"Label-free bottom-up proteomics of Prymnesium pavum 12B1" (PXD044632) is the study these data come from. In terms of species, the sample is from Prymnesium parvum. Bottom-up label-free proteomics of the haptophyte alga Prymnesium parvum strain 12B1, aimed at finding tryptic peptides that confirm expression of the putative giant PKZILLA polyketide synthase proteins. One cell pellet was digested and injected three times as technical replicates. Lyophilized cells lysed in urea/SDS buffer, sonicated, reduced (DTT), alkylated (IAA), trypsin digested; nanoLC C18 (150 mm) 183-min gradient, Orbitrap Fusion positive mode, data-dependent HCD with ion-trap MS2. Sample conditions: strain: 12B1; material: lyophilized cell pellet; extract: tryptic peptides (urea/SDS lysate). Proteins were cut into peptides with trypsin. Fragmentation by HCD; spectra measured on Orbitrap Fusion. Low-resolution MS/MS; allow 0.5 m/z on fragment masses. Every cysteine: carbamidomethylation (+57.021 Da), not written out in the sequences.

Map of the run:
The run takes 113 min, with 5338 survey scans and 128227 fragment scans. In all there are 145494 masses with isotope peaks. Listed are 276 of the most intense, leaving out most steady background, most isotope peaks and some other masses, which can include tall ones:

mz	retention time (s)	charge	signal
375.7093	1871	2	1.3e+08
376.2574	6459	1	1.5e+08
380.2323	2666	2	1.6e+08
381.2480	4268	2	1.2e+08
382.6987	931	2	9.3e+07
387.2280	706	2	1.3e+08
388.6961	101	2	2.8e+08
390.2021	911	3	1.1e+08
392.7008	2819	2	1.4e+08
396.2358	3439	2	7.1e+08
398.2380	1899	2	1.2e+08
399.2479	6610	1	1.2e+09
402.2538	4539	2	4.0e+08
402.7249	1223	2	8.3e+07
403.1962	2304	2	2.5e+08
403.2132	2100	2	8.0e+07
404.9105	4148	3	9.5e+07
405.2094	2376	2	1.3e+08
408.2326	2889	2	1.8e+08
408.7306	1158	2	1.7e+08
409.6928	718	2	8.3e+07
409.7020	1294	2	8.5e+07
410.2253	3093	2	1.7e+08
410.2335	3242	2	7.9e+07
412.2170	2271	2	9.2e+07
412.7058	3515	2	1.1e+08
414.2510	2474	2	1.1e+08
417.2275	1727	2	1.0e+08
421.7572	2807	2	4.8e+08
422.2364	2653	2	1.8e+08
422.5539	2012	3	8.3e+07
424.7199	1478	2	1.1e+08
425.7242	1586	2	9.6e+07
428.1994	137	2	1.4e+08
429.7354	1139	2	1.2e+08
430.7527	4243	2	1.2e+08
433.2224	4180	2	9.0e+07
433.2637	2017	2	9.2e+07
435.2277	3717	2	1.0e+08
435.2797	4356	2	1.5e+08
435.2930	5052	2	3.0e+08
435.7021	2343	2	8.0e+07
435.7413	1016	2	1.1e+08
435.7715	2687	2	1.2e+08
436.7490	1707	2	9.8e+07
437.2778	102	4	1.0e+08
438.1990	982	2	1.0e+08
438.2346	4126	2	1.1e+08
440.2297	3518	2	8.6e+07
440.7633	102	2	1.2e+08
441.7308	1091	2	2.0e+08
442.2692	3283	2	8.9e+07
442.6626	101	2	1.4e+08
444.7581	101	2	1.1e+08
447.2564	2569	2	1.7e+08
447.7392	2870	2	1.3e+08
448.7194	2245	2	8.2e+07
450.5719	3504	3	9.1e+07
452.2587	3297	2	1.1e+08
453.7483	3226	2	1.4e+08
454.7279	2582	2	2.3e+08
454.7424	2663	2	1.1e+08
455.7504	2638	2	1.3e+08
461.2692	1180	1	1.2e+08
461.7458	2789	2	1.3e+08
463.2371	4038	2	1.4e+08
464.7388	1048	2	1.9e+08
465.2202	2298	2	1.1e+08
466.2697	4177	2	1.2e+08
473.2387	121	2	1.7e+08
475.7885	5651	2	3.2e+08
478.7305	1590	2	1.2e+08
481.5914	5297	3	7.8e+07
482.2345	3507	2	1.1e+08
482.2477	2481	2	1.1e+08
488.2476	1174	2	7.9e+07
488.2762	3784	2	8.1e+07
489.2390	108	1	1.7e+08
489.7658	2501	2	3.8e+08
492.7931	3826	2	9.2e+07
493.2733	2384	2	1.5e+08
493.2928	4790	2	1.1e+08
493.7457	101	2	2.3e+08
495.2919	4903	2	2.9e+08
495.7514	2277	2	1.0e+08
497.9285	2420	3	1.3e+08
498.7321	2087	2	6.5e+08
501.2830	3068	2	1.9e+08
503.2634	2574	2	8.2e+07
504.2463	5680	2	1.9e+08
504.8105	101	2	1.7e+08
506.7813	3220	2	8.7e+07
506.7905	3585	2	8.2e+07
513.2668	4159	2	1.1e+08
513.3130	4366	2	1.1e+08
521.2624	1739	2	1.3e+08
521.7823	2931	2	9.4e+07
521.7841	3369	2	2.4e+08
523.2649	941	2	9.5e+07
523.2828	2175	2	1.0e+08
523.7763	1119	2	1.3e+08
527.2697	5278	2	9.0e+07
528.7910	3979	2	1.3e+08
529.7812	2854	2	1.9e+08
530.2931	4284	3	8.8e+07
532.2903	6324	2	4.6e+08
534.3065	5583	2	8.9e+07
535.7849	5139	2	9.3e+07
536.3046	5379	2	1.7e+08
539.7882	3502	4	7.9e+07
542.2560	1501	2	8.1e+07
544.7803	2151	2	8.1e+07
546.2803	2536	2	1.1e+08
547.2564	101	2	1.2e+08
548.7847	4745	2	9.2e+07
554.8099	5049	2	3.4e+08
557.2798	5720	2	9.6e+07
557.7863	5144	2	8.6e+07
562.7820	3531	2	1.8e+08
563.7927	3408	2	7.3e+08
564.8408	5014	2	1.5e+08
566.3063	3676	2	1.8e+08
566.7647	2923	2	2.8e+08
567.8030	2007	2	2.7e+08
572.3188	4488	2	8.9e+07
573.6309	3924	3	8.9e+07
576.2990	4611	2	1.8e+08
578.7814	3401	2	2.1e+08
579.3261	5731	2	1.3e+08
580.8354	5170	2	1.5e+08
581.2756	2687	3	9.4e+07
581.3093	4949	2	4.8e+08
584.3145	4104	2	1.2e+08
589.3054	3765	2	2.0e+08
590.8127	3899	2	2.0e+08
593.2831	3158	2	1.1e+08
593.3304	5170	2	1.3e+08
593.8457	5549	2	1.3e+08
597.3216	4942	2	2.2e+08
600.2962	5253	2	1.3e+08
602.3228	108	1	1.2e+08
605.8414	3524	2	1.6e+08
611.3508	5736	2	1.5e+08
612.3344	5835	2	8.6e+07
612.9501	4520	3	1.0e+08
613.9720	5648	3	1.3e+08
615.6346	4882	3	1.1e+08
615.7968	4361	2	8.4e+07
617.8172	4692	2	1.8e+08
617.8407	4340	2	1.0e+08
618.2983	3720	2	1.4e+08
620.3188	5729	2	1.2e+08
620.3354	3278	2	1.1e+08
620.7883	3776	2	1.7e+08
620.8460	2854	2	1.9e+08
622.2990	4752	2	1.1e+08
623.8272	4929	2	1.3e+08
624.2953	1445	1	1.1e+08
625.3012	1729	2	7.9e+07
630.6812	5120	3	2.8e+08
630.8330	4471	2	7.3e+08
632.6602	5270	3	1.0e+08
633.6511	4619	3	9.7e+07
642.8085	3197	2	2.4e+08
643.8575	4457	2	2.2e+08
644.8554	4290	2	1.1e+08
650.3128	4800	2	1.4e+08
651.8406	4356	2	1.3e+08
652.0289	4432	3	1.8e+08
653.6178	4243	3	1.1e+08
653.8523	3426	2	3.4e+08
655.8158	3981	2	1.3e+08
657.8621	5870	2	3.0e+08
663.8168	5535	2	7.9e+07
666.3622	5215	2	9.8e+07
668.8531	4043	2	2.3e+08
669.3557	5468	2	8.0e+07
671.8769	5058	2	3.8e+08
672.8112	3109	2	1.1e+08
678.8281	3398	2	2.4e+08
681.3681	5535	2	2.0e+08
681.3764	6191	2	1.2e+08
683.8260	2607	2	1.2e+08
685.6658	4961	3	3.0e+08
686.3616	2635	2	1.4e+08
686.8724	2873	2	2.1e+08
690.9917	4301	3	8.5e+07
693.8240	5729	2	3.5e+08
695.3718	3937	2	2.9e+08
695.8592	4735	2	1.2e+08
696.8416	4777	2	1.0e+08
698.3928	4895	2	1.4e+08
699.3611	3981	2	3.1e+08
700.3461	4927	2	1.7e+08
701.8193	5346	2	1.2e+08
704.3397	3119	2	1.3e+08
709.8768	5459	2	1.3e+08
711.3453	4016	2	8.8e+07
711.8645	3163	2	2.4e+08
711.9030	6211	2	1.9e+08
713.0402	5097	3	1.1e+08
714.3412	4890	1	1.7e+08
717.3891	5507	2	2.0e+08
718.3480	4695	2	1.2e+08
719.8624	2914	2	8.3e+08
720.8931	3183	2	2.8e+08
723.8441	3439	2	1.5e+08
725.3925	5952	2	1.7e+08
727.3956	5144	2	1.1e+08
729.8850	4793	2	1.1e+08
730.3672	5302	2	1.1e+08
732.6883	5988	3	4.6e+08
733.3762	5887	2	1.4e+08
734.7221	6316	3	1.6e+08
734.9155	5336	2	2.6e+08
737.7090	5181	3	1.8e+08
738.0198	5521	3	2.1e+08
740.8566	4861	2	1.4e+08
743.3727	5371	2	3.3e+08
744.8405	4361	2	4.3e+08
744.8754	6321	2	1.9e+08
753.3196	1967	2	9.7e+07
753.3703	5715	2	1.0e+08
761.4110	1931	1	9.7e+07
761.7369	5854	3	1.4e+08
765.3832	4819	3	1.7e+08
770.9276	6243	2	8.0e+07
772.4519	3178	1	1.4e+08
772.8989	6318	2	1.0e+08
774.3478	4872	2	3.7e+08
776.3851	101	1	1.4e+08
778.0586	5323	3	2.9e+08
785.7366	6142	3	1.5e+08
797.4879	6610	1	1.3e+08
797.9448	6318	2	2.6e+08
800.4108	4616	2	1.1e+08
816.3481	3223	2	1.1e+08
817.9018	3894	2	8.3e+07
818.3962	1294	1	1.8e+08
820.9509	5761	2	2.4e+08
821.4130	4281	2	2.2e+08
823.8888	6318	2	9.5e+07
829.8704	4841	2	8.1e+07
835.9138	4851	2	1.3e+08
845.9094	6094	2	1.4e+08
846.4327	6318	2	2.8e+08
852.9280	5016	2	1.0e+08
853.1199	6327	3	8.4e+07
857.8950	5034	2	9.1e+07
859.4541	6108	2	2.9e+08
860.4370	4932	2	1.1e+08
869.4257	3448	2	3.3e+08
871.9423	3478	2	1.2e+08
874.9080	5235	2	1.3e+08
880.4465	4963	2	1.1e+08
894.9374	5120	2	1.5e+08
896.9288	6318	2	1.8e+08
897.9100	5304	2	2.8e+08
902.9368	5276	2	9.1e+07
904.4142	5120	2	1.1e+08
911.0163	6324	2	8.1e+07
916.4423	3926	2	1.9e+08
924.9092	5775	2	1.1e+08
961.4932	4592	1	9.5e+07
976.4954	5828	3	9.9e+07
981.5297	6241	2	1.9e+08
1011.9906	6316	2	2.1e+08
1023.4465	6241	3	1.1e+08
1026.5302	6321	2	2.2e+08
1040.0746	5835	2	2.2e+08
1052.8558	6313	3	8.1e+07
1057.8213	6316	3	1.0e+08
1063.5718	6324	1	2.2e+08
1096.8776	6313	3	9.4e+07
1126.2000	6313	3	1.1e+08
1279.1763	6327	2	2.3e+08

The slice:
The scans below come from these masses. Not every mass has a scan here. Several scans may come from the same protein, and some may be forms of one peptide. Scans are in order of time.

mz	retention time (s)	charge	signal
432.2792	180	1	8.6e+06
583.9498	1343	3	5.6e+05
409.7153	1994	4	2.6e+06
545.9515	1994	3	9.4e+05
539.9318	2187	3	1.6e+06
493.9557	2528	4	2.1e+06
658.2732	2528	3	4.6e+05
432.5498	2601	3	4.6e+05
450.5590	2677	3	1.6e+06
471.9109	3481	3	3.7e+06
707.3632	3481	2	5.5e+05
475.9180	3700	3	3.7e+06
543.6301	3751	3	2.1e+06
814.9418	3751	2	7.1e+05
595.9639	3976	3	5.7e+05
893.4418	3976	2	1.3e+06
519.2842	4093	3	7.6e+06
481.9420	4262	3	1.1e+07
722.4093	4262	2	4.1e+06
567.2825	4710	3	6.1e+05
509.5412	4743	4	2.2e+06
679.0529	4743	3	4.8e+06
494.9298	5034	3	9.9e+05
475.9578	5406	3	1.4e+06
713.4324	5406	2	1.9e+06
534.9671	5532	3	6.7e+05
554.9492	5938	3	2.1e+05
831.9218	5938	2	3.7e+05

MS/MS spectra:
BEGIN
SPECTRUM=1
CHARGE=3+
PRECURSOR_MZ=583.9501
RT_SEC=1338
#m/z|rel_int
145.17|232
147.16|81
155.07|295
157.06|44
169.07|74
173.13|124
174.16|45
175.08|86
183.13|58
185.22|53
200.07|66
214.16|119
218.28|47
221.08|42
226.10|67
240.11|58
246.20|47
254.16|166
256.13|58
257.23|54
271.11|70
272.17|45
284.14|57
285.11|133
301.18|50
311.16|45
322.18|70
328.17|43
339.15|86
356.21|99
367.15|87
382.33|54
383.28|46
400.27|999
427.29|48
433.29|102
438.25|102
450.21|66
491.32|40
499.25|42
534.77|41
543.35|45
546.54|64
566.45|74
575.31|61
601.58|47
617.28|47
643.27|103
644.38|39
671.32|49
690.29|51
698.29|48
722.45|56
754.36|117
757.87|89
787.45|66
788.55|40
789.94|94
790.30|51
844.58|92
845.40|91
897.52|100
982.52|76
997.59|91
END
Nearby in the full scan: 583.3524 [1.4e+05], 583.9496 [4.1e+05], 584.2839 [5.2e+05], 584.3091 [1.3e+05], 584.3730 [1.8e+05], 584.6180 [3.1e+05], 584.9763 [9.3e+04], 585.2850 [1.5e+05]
Candidates:
1. ATAGALHM[Oxidation]HGGSPIGNSR, probability 98%
Protein: Phosphofructokinase domain-containing protein (AB1Y20_004730, A0AB34IYD4)
Labelled peaks:
- a2, 145.17
- b2-H2O, 155.07
- b2, 173.13
- y1, 175.08
- b3-H2O, 226.10
- b4, 301.18
- y4, 433.29
- y6, 643.27
- y6 iso1, 644.38
- y15++, 754.36
- y8, 787.45
- y9, 844.58

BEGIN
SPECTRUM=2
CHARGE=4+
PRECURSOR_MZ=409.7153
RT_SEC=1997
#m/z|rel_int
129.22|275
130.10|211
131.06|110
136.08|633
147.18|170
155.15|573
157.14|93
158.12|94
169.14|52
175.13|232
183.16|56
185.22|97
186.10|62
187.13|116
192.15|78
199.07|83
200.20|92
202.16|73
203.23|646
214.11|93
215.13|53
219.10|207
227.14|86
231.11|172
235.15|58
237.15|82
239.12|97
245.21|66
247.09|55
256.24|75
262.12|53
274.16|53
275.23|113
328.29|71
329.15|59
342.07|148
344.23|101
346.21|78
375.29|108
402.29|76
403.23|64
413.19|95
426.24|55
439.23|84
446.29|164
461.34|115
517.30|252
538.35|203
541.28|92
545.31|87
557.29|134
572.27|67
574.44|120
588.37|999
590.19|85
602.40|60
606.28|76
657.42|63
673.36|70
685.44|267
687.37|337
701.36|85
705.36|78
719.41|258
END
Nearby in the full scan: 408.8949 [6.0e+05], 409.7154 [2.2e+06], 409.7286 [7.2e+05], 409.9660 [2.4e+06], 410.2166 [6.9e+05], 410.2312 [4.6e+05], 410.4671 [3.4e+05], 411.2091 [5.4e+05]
Candidates:
1. FVRPGQYTPEDAKK, probability 99%
Protein: Uncharacterized protein (AB1Y20_005443, A0AB34J4A7)
Labelled peaks:
- imm Y, 136.08
- y1, 147.18
- b3++, 202.16
- a2, 219.10
- b2, 247.09
- y2, 275.23
- y3-H2O, 328.29
- y6++, 344.23
- y3, 346.21
- a3, 375.29
- y4, 461.34
- b5, 557.29
- y5-H2O, 572.27
- b10++, 588.37
- a6, 657.42
- b6, 685.44
- y6, 687.37

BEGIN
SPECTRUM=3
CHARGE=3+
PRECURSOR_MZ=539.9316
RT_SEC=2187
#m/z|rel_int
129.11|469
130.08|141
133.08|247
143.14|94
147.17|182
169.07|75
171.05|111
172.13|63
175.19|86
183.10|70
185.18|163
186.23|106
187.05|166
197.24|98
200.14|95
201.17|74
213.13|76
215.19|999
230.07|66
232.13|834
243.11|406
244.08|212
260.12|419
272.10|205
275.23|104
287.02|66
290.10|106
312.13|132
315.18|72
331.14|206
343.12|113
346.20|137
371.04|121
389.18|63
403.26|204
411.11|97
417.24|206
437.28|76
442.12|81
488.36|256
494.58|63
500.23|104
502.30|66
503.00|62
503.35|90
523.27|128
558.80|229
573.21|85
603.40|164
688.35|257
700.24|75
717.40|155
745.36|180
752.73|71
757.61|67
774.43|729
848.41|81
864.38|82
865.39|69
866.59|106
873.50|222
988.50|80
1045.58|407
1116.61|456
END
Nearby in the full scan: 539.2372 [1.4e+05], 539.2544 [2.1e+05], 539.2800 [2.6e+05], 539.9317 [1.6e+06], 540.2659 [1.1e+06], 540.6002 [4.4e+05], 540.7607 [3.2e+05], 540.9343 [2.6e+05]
Candidates:
1. LECVAGDVGNDAAAKK, probability 99%
Protein: Uncharacterized protein (AB1Y20_000018, A0AB34K4N4)
Labelled peaks:
- y1-H2O, 129.11
- y1, 147.17
- a2, 215.19
- b2, 243.11
- y2, 275.23
- y3, 346.20
- b3, 403.26
- y4, 417.24
- y9++, 437.28
- y5, 488.36
- b4, 502.30
- y11++, 523.27
- y12++, 558.80
- b5, 573.21
- y6, 603.40
- y14++, 688.35
- y7, 717.40
- b7, 745.36
- y8, 774.43
- y9, 873.50
- y10, 988.50
- y11, 1045.58
- y12, 1116.61

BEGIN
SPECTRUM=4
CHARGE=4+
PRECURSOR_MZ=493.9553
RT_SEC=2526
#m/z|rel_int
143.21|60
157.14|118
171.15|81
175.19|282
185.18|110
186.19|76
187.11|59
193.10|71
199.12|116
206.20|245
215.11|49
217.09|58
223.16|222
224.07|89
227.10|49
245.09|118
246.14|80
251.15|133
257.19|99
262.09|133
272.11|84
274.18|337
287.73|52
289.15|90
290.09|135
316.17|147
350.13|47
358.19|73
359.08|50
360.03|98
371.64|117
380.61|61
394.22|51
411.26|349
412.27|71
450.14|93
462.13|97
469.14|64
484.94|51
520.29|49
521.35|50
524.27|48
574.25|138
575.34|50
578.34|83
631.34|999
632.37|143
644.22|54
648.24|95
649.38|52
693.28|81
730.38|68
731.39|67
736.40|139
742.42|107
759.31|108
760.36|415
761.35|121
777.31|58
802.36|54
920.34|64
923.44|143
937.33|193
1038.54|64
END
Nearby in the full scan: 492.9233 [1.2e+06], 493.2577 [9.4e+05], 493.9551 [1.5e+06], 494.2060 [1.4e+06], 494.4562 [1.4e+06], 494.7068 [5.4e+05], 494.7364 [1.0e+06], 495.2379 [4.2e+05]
Candidates:
1. LCECKDEDYEGYHVR, probability 99%
Protein: Malonyl-CoA:ACP transacylase (MAT) domain-containing protein (AB1Y20_014142, A0AB34IFB6)
Labelled peaks:
- y1-H2O, 157.14
- y1, 175.19
- y3++, 206.20
- y2-NH3, 257.19
- y2, 274.18
- y4++, 287.73
- y5++, 316.17
- y3-NH3, 394.22
- y3, 411.26
- y3 iso1, 412.27
- y7++, 462.13
- y4, 574.25
- y5, 631.34
- y5 iso1, 632.37
- y6-H2O, 742.42
- y6, 760.36
- y6 iso1, 761.35
- y7, 923.44
- y8, 1038.54

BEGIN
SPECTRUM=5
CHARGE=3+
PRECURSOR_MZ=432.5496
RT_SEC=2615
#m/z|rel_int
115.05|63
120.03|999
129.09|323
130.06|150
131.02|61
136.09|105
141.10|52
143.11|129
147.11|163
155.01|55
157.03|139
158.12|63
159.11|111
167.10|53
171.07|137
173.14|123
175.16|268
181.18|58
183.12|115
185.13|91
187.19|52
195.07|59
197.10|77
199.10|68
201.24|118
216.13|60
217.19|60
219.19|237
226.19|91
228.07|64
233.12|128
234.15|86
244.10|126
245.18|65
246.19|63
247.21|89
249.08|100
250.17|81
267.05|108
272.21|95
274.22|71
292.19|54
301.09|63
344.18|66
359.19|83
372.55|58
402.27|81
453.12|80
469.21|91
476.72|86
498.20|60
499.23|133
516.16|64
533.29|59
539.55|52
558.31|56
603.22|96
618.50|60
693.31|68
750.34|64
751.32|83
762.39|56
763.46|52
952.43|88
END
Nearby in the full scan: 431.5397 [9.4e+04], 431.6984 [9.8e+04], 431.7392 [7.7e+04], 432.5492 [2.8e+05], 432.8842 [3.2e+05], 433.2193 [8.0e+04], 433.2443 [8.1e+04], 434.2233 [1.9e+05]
Candidates:
1. VFPPGHYYTSK, probability 99%
Protein: asparagine synthase (glutamine-hydrolyzing) (AB1Y20_021799, A0AB34JMG7)
Labelled peaks:
- imm F, 120.03
- y1-H2O, 129.09
- imm Y, 136.09
- y1, 147.11
- y2-H2O, 216.13
- y2-NH3, 217.19
- a2, 219.19
- b2, 247.21
- y6+++, 267.05
- b3, 344.18
- y8++, 476.72
- y8, 952.43

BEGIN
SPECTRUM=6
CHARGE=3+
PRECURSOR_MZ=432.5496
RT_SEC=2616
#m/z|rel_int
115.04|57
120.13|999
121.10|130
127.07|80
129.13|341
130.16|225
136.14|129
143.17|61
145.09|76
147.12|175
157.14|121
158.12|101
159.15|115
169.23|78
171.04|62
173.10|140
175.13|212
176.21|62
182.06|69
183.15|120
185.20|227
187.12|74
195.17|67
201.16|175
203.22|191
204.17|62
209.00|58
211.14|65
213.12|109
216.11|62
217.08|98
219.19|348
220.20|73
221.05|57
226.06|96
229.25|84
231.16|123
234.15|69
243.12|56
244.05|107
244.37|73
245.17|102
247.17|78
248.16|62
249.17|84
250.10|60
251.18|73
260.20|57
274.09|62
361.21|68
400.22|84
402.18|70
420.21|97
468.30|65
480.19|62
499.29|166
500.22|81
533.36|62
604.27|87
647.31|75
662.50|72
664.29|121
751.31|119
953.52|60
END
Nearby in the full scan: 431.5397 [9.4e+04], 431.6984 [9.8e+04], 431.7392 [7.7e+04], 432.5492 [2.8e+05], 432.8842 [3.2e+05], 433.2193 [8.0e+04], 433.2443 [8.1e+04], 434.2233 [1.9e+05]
Candidates:
1. VFPPGHYYTSK, probability 90%
Protein: asparagine synthase (glutamine-hydrolyzing) (AB1Y20_021799, A0AB34JMG7)
Labelled peaks:
- imm F, 120.13
- y1-H2O, 129.13
- imm Y, 136.14
- y1, 147.12
- y2-H2O, 216.11
- y2-NH3, 217.08
- a2, 219.19
- b2-H2O, 229.25
- y2, 234.15
- b2, 247.17

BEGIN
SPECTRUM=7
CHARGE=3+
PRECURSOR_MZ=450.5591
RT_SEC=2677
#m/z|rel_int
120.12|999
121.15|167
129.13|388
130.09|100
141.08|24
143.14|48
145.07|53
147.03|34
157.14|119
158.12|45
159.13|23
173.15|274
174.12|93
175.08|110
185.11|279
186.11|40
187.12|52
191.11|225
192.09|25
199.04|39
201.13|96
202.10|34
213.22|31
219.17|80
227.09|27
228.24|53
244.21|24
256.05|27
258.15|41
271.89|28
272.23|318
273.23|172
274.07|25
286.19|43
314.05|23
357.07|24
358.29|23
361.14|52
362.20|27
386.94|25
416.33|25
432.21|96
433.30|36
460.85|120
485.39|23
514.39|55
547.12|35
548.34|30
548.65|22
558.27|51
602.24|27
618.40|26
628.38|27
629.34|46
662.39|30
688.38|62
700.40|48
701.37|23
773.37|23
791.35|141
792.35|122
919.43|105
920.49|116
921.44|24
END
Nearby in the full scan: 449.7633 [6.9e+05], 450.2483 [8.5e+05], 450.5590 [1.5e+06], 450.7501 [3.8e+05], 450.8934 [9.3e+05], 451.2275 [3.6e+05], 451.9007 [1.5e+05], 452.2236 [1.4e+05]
Candidates:
1. FALVKEDDAGER, probability 99%
Protein: Uncharacterized protein (AB1Y20_000018, A0AB34K4N4)
Labelled peaks:
- imm F, 120.12
- y1-H2O, 157.14
- y1, 175.08
- a2, 191.11
- b2-H2O, 201.13
- b2, 219.17
- y2-H2O, 286.19
- y3, 361.14
- y4, 432.21
- y4 iso1, 433.30
- y6, 662.39
- b6, 688.38
- y7, 791.35
- y8, 919.43

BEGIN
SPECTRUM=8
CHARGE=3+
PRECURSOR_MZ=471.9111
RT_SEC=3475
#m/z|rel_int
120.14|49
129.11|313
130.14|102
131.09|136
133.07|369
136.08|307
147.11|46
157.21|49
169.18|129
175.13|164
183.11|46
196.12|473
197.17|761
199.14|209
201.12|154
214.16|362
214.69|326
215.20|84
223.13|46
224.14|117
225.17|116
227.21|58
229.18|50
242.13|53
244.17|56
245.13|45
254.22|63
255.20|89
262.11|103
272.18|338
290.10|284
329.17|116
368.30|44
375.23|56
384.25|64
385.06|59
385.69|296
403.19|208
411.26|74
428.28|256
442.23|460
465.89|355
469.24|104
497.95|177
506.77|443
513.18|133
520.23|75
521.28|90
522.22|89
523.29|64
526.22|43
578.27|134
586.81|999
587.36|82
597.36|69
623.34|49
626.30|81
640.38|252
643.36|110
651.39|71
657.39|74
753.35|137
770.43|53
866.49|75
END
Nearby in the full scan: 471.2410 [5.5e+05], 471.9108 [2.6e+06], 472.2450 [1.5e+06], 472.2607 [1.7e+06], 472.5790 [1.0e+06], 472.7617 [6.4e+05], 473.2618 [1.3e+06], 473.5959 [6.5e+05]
Candidates:
1. QICELLNDRPR, probability 99%
Protein: ENTH domain-containing protein (AB1Y20_006029, A0AB34J237)
Labelled peaks:
- y1, 175.13
- a2, 214.16
- y3++, 214.69
- b2-H2O, 224.14
- b2, 242.13
- y2-H2O, 254.22
- y2-NH3, 255.20
- y2, 272.18
- y5++, 329.17
- b3-H2O, 384.25
- y6++, 385.69
- y3-NH3, 411.26
- y3, 428.28
- y7++, 442.23
- p-H2O+++, 465.89
- y8-H2O++, 497.95
- y8++, 506.77
- b4-H2O, 513.18
- y4-NH3, 526.22
- y9++, 586.81
- b5-H2O, 626.30
- y10++, 643.36
- y5, 657.39
- y6, 770.43
- y7-NH3, 866.49

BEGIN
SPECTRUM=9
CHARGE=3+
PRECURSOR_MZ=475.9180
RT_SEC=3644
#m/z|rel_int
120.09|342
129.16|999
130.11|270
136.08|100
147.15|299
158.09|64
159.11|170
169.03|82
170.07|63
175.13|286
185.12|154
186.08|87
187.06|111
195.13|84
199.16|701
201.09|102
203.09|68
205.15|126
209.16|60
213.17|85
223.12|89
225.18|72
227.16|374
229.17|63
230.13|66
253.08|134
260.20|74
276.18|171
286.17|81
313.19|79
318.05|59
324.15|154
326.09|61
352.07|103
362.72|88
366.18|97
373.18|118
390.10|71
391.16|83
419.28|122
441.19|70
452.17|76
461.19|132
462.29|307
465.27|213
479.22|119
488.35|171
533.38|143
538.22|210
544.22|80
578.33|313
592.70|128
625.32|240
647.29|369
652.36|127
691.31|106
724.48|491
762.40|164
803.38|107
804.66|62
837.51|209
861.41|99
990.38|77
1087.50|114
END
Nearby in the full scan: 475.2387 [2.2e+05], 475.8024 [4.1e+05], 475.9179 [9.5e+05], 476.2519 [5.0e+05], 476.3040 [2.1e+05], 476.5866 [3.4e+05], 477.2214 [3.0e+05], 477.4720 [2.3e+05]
Candidates:
1. IKPPEVDNAWTR, probability 99%
Protein: Cation/H+ exchanger transmembrane domain-containing protein (AB1Y20_016835, A0AB34ID18)
Labelled peaks:
- y1-NH3, 158.09
- imm W, 159.11
- y1, 175.13
- b2-NH3, 225.18
- y2, 276.18
- b7++, 390.10
- b4-NH3, 419.28
- y3, 462.29
- y4, 533.38
- y9++, 544.22
- y10++, 592.70
- y5, 647.29
- y6, 762.40
- y7, 861.41
- y8, 990.38
- y9, 1087.50

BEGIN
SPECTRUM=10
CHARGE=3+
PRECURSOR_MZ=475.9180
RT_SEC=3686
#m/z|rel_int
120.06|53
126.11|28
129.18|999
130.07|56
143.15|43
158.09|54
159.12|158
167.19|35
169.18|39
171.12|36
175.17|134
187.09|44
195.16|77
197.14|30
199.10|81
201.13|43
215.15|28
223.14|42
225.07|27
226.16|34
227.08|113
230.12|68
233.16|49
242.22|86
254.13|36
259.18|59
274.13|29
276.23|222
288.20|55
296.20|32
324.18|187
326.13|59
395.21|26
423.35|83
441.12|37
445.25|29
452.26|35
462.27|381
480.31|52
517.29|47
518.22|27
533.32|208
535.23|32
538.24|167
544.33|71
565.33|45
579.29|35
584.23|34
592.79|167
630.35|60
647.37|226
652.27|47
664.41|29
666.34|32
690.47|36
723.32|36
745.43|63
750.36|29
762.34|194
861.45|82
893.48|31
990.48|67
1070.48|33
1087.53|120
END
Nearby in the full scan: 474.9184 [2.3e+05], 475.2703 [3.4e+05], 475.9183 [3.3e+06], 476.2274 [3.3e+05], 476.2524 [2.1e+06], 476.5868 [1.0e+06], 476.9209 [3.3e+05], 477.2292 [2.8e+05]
Same precursor as scan 9. Shared peaks include scan 9's y4, y5, y6, y7, y8, y9, y9++ and y10++.
Candidates:
1. IKPPEVDNAWTR, probability 99%
Protein: Cation/H+ exchanger transmembrane domain-containing protein (AB1Y20_016835, A0AB34ID18)
Labelled peaks:
- y1-NH3, 158.09
- imm W, 159.12
- y1, 175.17
- b2, 242.22
- y2-NH3, 259.18
- y2, 276.23
- y3-NH3, 445.25
- y3, 462.27
- y4, 533.32
- y9++, 544.33
- b5, 565.33
- y10++, 592.79
- y5-NH3, 630.35
- y5, 647.37
- b6, 664.41
- y6, 762.34
- y7, 861.45
- b8, 893.48
- y8, 990.48
- y9-NH3, 1070.48
- y9, 1087.53

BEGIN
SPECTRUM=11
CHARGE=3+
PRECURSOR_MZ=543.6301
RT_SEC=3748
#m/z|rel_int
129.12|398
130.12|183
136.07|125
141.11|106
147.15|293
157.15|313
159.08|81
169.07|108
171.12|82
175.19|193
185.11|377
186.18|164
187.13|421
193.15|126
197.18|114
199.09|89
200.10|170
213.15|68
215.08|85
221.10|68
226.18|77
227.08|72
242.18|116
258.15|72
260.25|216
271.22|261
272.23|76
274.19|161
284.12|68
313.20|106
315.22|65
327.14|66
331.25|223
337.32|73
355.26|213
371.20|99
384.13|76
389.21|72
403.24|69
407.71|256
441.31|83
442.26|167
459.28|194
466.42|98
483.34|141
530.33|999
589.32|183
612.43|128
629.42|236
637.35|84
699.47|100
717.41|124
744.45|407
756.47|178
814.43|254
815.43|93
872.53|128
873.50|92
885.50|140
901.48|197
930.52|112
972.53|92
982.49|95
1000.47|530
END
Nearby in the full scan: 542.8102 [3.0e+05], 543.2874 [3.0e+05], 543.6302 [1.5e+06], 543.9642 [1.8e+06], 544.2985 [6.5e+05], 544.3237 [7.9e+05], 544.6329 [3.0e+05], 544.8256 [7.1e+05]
Candidates:
1. KLLQESGEDVAQAIK, probability 99%
Protein: Cation/H+ exchanger transmembrane domain-containing protein (AB1Y20_016835, A0AB34ID18)
Labelled peaks:
- y1-H2O, 129.12
- y1, 147.15
- y2, 260.25
- y3-H2O, 313.20
- y6++, 315.22
- a3, 327.14
- y3, 331.25
- b3-H2O, 337.32
- b3, 355.26
- y4-H2O, 441.31
- y4-NH3, 442.26
- y4, 459.28
- b4, 483.34
- y5, 530.33
- b5, 612.43
- y6, 629.42
- b6, 699.47
- y7, 744.45
- b7, 756.47
- b8, 885.50
- y9, 930.52
- b9-H2O, 982.49
- b9, 1000.47

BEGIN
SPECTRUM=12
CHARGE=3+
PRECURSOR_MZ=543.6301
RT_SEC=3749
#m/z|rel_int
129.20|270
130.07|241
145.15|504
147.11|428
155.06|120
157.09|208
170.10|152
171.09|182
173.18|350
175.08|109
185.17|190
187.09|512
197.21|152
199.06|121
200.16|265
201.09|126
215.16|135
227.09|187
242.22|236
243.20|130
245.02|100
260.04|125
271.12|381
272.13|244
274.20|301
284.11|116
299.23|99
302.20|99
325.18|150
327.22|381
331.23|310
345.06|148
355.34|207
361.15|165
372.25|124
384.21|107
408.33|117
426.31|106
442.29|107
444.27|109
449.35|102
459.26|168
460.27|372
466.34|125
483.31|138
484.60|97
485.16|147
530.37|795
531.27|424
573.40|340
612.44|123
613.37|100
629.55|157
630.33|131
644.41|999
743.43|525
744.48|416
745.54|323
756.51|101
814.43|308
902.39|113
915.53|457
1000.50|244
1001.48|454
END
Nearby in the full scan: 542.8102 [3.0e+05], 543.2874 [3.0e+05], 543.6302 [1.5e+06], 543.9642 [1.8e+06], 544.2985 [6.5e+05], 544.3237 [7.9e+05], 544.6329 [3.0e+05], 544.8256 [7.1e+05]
Same precursor as scan 11 and at about the same time. Recurring here: that scan's b4, b5, b7, b9, y1, y3, y4 and y5.
Candidates:
1. KLLQESGEDVAQAIK, probability 99%
Protein: Cation/H+ exchanger transmembrane domain-containing protein (AB1Y20_016835, A0AB34ID18)
Labelled peaks:
- y1, 147.11
- a3, 327.22
- y3, 331.23
- b3, 355.34
- y4-NH3, 442.29
- y4, 459.26
- b4, 483.31
- y5, 530.37
- b5, 612.44
- y6 or y12-NH3++, 629.55
- b7, 756.51
- b9, 1000.50

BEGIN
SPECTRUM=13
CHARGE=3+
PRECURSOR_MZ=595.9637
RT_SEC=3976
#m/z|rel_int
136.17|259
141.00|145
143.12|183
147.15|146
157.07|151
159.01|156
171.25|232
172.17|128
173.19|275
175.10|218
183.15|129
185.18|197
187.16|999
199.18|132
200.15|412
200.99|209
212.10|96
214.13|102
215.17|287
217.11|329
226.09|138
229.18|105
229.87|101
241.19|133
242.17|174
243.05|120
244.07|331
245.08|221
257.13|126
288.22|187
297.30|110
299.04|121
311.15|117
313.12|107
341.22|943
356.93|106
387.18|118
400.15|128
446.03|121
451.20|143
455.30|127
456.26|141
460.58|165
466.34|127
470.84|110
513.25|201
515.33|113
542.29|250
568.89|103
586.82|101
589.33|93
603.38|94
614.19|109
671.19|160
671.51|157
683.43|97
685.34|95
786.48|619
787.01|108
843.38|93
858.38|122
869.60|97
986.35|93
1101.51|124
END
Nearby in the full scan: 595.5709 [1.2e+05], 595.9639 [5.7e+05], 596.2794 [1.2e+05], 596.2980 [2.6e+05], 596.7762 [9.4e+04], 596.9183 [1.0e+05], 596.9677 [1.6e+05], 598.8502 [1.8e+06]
Candidates:
1. TIAQVTADSIDESNPPK, probability 99%
Protein: Phosphofructokinase domain-containing protein (AB1Y20_004730, A0AB34IYD4)
Labelled peaks:
- y1, 147.15
- y3++, 171.25
- a2, 187.16
- b2, 215.17
- y2-H2O, 226.09
- y2, 244.07
- y3, 341.22
- y4, 455.30
- b5, 513.25
- y5, 542.29
- y11++, 586.82
- y6, 671.19
- b7, 685.34
- y7 or y15++, 786.48
- y16++, 843.38
- y9, 986.35
- y10, 1101.51

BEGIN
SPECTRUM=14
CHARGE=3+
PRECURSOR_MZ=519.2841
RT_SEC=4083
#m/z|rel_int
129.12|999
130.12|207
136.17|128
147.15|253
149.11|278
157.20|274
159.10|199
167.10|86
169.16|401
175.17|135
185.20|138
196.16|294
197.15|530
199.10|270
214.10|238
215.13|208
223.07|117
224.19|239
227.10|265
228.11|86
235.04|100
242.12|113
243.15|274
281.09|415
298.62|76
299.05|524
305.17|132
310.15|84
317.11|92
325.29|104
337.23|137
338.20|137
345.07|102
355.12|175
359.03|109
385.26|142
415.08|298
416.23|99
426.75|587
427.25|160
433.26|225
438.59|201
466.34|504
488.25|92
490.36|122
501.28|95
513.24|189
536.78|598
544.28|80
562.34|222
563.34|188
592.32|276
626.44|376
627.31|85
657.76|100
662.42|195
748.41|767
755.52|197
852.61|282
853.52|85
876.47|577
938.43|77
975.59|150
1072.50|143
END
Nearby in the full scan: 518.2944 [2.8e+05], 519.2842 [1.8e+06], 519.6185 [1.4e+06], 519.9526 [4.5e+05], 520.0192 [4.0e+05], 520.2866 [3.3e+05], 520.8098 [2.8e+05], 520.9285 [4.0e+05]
Candidates:
1. QLLEPVKWEQGTK, probability 99%
Protein: Malonyl-CoA:ACP transacylase (MAT) domain-containing protein (AB1Y20_014142, A0AB34IFB6)
Labelled peaks:
- y1-H2O, 129.12
- y1, 147.15
- imm W, 159.10
- a2, 214.10
- b2-H2O, 224.19
- b2, 242.12
- y3, 305.17
- b3-H2O, 337.23
- b3-NH3, 338.20
- y4, 433.26
- b4-H2O, 466.34
- y8++, 488.25
- y9++, 536.78
- y5-H2O, 544.28
- y5, 562.34
- b10++, 626.44
- y11++, 657.76
- b6-H2O, 662.42
- y6, 748.41
- y7, 876.47
- y8, 975.59
- y9, 1072.50

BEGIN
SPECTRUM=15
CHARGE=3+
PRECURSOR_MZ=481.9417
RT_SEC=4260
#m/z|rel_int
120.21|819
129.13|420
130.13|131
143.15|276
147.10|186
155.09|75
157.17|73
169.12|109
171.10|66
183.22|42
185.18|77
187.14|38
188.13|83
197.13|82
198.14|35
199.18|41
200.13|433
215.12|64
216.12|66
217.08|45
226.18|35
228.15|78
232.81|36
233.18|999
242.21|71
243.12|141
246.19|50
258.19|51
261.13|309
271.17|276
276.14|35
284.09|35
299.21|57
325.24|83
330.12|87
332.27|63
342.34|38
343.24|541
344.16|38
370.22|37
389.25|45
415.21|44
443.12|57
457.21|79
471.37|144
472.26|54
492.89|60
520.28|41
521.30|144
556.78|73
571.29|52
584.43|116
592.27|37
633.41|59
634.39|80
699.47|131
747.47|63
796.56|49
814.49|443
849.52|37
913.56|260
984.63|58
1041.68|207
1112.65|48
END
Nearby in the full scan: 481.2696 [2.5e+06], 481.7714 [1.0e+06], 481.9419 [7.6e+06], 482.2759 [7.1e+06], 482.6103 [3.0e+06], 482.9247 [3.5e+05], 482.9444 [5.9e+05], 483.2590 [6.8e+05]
Candidates:
1. FLAAGAVDDLKPVK, probability 99%
Protein: asparagine synthase (glutamine-hydrolyzing) (AB1Y20_021799, A0AB34JMG7)
Labelled peaks:
- imm F, 120.21
- y1-H2O, 129.13
- y1, 147.10
- y2-H2O, 228.15
- a2, 233.18
- b2-H2O, 243.12
- y2, 246.19
- b2, 261.13
- y3-H2O, 325.24
- b3, 332.27
- y3, 343.24
- y8++, 457.21
- y4, 471.37
- y4 iso1, 472.26
- y9++, 492.89
- y10++, 521.30
- y11++, 556.78
- y5, 584.43
- y12++, 592.27
- y6, 699.47
- y7, 814.49
- y8, 913.56
- y9, 984.63
- y10, 1041.68
- y11, 1112.65

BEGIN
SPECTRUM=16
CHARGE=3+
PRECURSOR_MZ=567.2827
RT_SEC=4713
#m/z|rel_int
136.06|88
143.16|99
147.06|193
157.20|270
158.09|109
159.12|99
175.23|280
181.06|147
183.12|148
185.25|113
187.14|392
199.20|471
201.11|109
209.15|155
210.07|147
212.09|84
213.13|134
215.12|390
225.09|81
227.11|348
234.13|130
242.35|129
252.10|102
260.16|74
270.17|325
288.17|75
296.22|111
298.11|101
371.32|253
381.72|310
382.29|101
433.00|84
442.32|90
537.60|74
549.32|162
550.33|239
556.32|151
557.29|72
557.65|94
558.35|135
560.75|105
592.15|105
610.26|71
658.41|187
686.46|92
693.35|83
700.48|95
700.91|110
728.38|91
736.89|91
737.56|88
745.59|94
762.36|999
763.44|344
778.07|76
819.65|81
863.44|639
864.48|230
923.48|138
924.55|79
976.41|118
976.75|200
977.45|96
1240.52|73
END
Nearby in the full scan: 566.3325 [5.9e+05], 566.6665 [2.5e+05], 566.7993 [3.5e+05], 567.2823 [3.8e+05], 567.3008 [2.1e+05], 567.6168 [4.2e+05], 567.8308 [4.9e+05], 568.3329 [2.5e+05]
Candidates:
1. LLGTPSEHSWPNFSK, probability 85%
2. ALLTCM[Oxidation]TMSATSVGLK, probability 5%
Protein: Protein kinase domain-containing protein (AB1Y20_000953, A0AB34K6B5)
Labelled peaks (first sequence):
- y1, 147.06
- a2, 199.20
- b2-H2O, 209.15
- b2, 227.11
- y2, 234.13
- y5, 592.15
- y10++, 610.26
- y11++, 658.41
- y13++, 737.56

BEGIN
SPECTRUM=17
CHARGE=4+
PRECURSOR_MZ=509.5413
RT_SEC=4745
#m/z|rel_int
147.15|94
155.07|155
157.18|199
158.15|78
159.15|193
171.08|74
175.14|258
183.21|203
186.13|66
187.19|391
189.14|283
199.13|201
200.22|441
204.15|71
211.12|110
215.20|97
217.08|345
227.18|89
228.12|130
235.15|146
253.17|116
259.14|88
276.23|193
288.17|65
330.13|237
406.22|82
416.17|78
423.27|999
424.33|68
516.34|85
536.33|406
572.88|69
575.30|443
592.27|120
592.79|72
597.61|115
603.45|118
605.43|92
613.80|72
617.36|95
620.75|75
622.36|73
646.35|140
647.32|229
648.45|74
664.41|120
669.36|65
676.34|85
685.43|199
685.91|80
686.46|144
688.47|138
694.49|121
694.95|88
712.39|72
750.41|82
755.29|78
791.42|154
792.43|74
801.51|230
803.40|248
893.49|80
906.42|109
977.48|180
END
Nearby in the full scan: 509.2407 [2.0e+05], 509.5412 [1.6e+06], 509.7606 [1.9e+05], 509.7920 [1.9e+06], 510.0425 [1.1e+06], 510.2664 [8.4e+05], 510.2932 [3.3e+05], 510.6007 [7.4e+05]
Candidates:
1. NLIRPILTHANQQIFTR, probability 99%
Protein: 40S ribosomal protein S25 (AB1Y20_011344, A0AB34IMA9)
Labelled peaks:
- y1-H2O, 157.18
- y1, 175.14
- a2, 200.22
- b2-NH3, 211.12
- b2, 228.12
- y2-NH3, 259.14
- y2, 276.23
- y3-NH3 or y10+++, 406.22
- y3, 423.27
- y3 iso1, 424.33
- y4, 536.33
- b11++, 622.36
- y5-H2O, 646.35
- y5-NH3, 647.32
- y5-NH3 iso1, 648.45
- y5, 664.41
- y12-H2O++, 712.39
- b13++, 750.41
- y7, 906.42
- y8, 977.48

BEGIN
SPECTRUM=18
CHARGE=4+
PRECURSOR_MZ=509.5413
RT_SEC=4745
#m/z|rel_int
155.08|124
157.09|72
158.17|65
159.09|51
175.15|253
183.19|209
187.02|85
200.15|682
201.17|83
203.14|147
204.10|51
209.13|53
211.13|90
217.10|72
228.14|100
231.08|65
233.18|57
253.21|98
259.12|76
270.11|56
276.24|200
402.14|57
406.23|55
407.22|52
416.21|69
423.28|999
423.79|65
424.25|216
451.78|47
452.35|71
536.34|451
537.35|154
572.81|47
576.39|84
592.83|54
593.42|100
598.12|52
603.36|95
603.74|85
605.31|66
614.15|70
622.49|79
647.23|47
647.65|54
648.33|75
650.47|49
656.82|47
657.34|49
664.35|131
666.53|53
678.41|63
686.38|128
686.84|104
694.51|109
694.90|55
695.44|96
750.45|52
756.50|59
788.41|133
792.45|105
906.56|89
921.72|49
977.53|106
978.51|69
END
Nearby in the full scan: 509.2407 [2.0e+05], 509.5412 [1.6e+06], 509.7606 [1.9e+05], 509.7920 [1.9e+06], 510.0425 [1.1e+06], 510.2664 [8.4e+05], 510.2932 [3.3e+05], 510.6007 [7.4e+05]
The same precursor as scan 17 and at about the same time. The peaks in common include scan 17's b13++, y1, y2, y3, y4, y5, y7 and y8.
Candidates:
1. NLIRPILTHANQQIFTR, probability 99%
Protein: 40S ribosomal protein S25 (AB1Y20_011344, A0AB34IMA9)
Labelled peaks:
- y1-H2O, 157.09
- y1, 175.15
- a2, 200.15
- b2-NH3, 211.13
- b2, 228.14
- y2-NH3, 259.12
- y2, 276.24
- y3, 423.28
- y4, 536.34
- y4 iso1, 537.35
- b5-H2O, 576.39
- y15+++, 603.36
- b11++, 622.49
- y5, 664.35
- b12++, 686.38
- b13++, 750.45
- y6, 792.45
- y7, 906.56
- b8, 921.72
- y8, 977.53
- y8 iso1, 978.51

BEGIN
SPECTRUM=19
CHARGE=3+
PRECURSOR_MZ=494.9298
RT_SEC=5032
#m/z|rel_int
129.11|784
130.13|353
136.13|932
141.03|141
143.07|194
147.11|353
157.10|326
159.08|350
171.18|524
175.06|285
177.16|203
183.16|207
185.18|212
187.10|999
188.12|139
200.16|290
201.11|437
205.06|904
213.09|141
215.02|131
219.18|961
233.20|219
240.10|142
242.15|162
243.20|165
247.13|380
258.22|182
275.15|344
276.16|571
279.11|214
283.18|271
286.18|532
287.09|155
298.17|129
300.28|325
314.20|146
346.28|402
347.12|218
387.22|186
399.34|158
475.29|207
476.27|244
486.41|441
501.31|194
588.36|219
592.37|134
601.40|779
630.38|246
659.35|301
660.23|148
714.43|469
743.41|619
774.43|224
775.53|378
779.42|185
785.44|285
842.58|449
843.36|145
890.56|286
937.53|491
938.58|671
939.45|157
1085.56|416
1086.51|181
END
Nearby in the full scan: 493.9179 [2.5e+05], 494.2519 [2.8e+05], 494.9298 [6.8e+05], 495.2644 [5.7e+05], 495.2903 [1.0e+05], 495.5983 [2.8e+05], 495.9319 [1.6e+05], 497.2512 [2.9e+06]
Candidates:
1. IGEVFYDALEAKK, probability 99%
Protein: Protein kinase domain-containing protein (AB1Y20_001754, A0AB34KEG3)
Labelled peaks:
- y1-H2O, 129.11
- imm Y, 136.13
- a2, 143.07
- y1, 147.11
- b2, 171.18
- b4++, 200.16
- y2-NH3, 258.22
- y2, 275.15
- b3, 300.28
- y3, 346.28
- b4, 399.34
- y4, 475.29
- y5, 588.36
- y10++, 592.37
- y6, 659.35
- y6 iso1, 660.23
- y7, 774.43
- y8, 937.53

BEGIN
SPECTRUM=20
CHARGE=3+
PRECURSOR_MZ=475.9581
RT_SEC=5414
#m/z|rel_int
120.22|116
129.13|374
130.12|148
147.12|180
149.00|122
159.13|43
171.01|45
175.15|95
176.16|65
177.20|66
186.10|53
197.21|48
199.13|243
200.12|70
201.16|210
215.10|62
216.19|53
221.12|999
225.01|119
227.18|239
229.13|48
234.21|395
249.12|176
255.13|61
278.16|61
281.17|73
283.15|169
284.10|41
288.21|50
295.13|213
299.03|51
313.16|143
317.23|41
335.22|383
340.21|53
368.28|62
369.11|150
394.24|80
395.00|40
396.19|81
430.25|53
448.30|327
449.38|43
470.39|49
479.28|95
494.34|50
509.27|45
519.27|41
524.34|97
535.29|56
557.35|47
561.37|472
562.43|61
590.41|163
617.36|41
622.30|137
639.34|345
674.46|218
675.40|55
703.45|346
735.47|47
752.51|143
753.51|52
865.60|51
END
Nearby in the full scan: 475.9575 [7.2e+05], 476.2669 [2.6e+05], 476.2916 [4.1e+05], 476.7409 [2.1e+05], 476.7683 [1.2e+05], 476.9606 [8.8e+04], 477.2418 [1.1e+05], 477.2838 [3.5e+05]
Candidates:
1. DLKPANILLLTSK, probability 99%
Protein: Protein kinase domain-containing protein (AB1Y20_001754, A0AB34KEG3)
Labelled peaks:
- y1-H2O, 129.13
- y1, 147.12
- a2, 201.16
- b2, 229.13
- y2, 234.21
- y5++, 281.17
- y3-H2O, 317.23
- y3, 335.22
- b3-NH3, 340.21
- y4-H2O, 430.25
- y4, 448.30
- y4 iso1, 449.38
- y10++, 535.29
- y5, 561.37
- y5 iso1, 562.43
- y11-H2O++, 590.41
- b6-NH3, 622.30
- b6, 639.34
- y6, 674.46
- y6 iso1, 675.40
- b7, 752.51
- b7 iso1, 753.51
- b8, 865.60

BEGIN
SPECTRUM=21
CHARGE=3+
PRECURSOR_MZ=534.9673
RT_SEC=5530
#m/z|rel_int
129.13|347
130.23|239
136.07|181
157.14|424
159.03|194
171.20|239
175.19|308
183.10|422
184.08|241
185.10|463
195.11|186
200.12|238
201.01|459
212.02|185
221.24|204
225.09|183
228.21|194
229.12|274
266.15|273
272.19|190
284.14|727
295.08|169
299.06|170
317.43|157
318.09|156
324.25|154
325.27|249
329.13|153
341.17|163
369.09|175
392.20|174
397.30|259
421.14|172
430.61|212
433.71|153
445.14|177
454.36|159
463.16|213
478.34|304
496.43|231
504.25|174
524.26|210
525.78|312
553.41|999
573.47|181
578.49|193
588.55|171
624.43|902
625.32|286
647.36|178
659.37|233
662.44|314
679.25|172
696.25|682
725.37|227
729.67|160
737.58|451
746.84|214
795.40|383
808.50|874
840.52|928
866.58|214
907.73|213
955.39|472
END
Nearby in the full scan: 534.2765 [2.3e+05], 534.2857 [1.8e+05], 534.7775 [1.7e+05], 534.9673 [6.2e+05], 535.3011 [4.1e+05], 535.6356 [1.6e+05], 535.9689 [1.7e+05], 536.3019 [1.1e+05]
Candidates:
1. NPIGDAGAVALAGVLHK, probability 98%
Protein: Uncharacterized protein (AB1Y20_005434, A0AB34J694)
Labelled peaks:
- y1-H2O, 129.13
- b2-NH3, 195.11
- y2-H2O, 266.15
- y2, 284.14
- b3, 325.27
- y3, 397.30
- b10++, 433.71
- y9++, 454.36
- y4-H2O, 478.34
- y4, 496.43
- b12++, 525.78
- y5, 553.41
- y6, 624.43
- y15++ or b8, 696.25
- y7, 737.58
- b9, 795.40
- y8, 808.50
- b10, 866.58
- y9, 907.73

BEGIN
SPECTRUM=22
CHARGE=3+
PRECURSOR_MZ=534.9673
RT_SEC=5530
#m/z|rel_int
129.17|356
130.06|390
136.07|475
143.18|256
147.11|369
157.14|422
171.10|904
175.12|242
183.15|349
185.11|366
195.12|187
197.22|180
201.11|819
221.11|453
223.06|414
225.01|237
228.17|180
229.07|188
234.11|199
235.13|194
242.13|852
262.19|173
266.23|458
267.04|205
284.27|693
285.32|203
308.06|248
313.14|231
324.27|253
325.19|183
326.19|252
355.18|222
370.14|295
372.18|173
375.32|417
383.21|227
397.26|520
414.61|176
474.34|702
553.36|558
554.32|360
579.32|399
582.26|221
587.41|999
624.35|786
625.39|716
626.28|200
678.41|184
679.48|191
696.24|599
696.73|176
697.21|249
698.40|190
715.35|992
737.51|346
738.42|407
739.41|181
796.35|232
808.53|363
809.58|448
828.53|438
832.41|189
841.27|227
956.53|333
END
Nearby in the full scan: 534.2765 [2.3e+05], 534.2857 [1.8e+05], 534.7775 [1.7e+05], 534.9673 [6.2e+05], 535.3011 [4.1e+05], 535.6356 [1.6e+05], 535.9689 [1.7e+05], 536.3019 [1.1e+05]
Same precursor as scan 21 and at about the same time. Recurring here: that scan's y2, y3, y5, y6, y7 and y8.
Candidates:
1. NPIGDAGAVALAGVLHK, probability 99%
Protein: Uncharacterized protein (AB1Y20_005434, A0AB34J694)
Labelled peaks:
- y1, 147.11
- b2-NH3, 195.12
- y2, 284.27
- y3, 397.26
- y5, 553.36
- y6, 624.35
- y15++, 696.73
- y7, 737.51
- y8, 808.53

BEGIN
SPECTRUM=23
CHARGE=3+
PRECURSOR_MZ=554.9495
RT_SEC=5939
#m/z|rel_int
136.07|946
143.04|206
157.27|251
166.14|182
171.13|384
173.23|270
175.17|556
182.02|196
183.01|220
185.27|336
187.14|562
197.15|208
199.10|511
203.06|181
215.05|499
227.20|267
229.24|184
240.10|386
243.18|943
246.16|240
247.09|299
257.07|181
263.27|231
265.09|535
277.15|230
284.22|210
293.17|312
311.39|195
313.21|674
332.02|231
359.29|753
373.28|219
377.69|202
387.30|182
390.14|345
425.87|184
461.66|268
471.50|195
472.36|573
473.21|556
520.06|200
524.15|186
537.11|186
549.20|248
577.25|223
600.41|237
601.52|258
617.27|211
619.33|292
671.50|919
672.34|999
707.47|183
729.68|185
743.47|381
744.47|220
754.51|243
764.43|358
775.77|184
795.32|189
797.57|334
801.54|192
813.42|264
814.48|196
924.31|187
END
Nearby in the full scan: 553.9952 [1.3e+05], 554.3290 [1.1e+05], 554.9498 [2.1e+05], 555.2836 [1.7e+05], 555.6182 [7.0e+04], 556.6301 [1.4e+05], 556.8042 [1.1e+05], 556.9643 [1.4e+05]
Candidates:
1. YEDSVQQAAAQLLAR, probability 99%
Protein: Uncharacterized protein (AB1Y20_000886, A0AB34KBP3)
Labelled peaks:
- imm Y, 136.07
- y1, 175.17
- y2, 246.16
- a2, 265.09
- b2, 293.17
- y3, 359.29
- b3-H2O, 390.14
- b7++, 425.87
- y9++, 471.50
- y4, 472.36
- p-H2O+++, 549.20
- y5, 600.41
- y6, 671.50

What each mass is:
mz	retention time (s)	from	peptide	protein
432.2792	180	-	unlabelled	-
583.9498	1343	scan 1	ATAGALHM[Oxidation]HGGSPIGNSR	Phosphofructokinase domain-containing protein (A0AB34IYD4)
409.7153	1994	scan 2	FVRPGQYTPEDAKK	Uncharacterized protein (A0AB34J4A7)
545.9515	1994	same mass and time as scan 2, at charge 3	FVRPGQYTPEDAKK	Uncharacterized protein (A0AB34J4A7)
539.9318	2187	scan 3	LECVAGDVGNDAAAKK	Uncharacterized protein (A0AB34K4N4)
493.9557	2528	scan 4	LCECKDEDYEGYHVR	Malonyl-CoA:ACP transacylase (MAT) domain-containing protein (A0AB34IFB6)
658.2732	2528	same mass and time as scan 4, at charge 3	LCECKDEDYEGYHVR	Malonyl-CoA:ACP transacylase (MAT) domain-containing protein (A0AB34IFB6)
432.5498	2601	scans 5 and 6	VFPPGHYYTSK	asparagine synthase (glutamine-hydrolyzing) (A0AB34JMG7)
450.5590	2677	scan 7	FALVKEDDAGER	Uncharacterized protein (A0AB34K4N4)
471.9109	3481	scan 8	QICELLNDRPR	ENTH domain-containing protein (A0AB34J237)
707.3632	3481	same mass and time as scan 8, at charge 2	QICELLNDRPR	ENTH domain-containing protein (A0AB34J237)
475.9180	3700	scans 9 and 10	IKPPEVDNAWTR	Cation/H+ exchanger transmembrane domain-containing protein (A0AB34ID18)
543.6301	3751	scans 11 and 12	KLLQESGEDVAQAIK	Cation/H+ exchanger transmembrane domain-containing protein (A0AB34ID18)
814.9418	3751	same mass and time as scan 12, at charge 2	KLLQESGEDVAQAIK	Cation/H+ exchanger transmembrane domain-containing protein (A0AB34ID18)
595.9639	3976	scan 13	TIAQVTADSIDESNPPK	Phosphofructokinase domain-containing protein (A0AB34IYD4)
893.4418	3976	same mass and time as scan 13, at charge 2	TIAQVTADSIDESNPPK	Phosphofructokinase domain-containing protein (A0AB34IYD4)
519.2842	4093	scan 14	QLLEPVKWEQGTK	Malonyl-CoA:ACP transacylase (MAT) domain-containing protein (A0AB34IFB6)
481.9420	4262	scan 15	FLAAGAVDDLKPVK	asparagine synthase (glutamine-hydrolyzing) (A0AB34JMG7)
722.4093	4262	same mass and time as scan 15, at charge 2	FLAAGAVDDLKPVK	asparagine synthase (glutamine-hydrolyzing) (A0AB34JMG7)
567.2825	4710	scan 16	LLGTPSEHSWPNFSK	Protein kinase domain-containing protein (A0AB34K6B5)
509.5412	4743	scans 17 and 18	NLIRPILTHANQQIFTR	40S ribosomal protein S25 (A0AB34IMA9)
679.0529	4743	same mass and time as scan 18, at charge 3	NLIRPILTHANQQIFTR	40S ribosomal protein S25 (A0AB34IMA9)
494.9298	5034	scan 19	IGEVFYDALEAKK	Protein kinase domain-containing protein (A0AB34KEG3)
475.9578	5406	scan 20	DLKPANILLLTSK	Protein kinase domain-containing protein (A0AB34KEG3)
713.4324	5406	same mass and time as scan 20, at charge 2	DLKPANILLLTSK	Protein kinase domain-containing protein (A0AB34KEG3)
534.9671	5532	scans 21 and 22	NPIGDAGAVALAGVLHK	Uncharacterized protein (A0AB34J694)
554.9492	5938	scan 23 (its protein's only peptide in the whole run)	YEDSVQQAAAQLLAR	Uncharacterized protein (A0AB34KBP3) (rests on one peptide)
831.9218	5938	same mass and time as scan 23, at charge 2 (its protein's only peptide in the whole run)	YEDSVQQAAAQLLAR	Uncharacterized protein (A0AB34KBP3) (rests on one peptide)

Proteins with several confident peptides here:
- Scans 1 and 13: 2 peptides of Phosphofructokinase domain-containing protein (AB1Y20_004730, A0AB34IYD4). These scans cover residues 6-22 and 80-97 of its 426 residues.
- Scans 3 and 7: 2 peptides of Uncharacterized protein (AB1Y20_000018, A0AB34K4N4). These scans cover residues 88-99 and 163-178 of its 388 residues.
- Scans 4 and 14: 2 peptides of Malonyl-CoA:ACP transacylase (MAT) domain-containing protein (AB1Y20_014142, A0AB34IFB6). These scans cover residues 43-57 and 417-429 of its 468 residues.
- Scans 5, 6 and 15: 2 peptides of asparagine synthase (glutamine-hydrolyzing) (AB1Y20_021799, A0AB34JMG7). These scans cover residues 219-229 and 299-312 of its 610 residues.
- Scans 9, 10, 11 and 12: 2 peptides of Cation/H+ exchanger transmembrane domain-containing protein (AB1Y20_016835, A0AB34ID18). These scans cover residues 536-547 and 653-667 of its 675 residues.
- Scans 19 and 20: 2 peptides of Protein kinase domain-containing protein (AB1Y20_001754, A0AB34KEG3). These scans cover residues 55-67 and 150-162 of its 449 residues.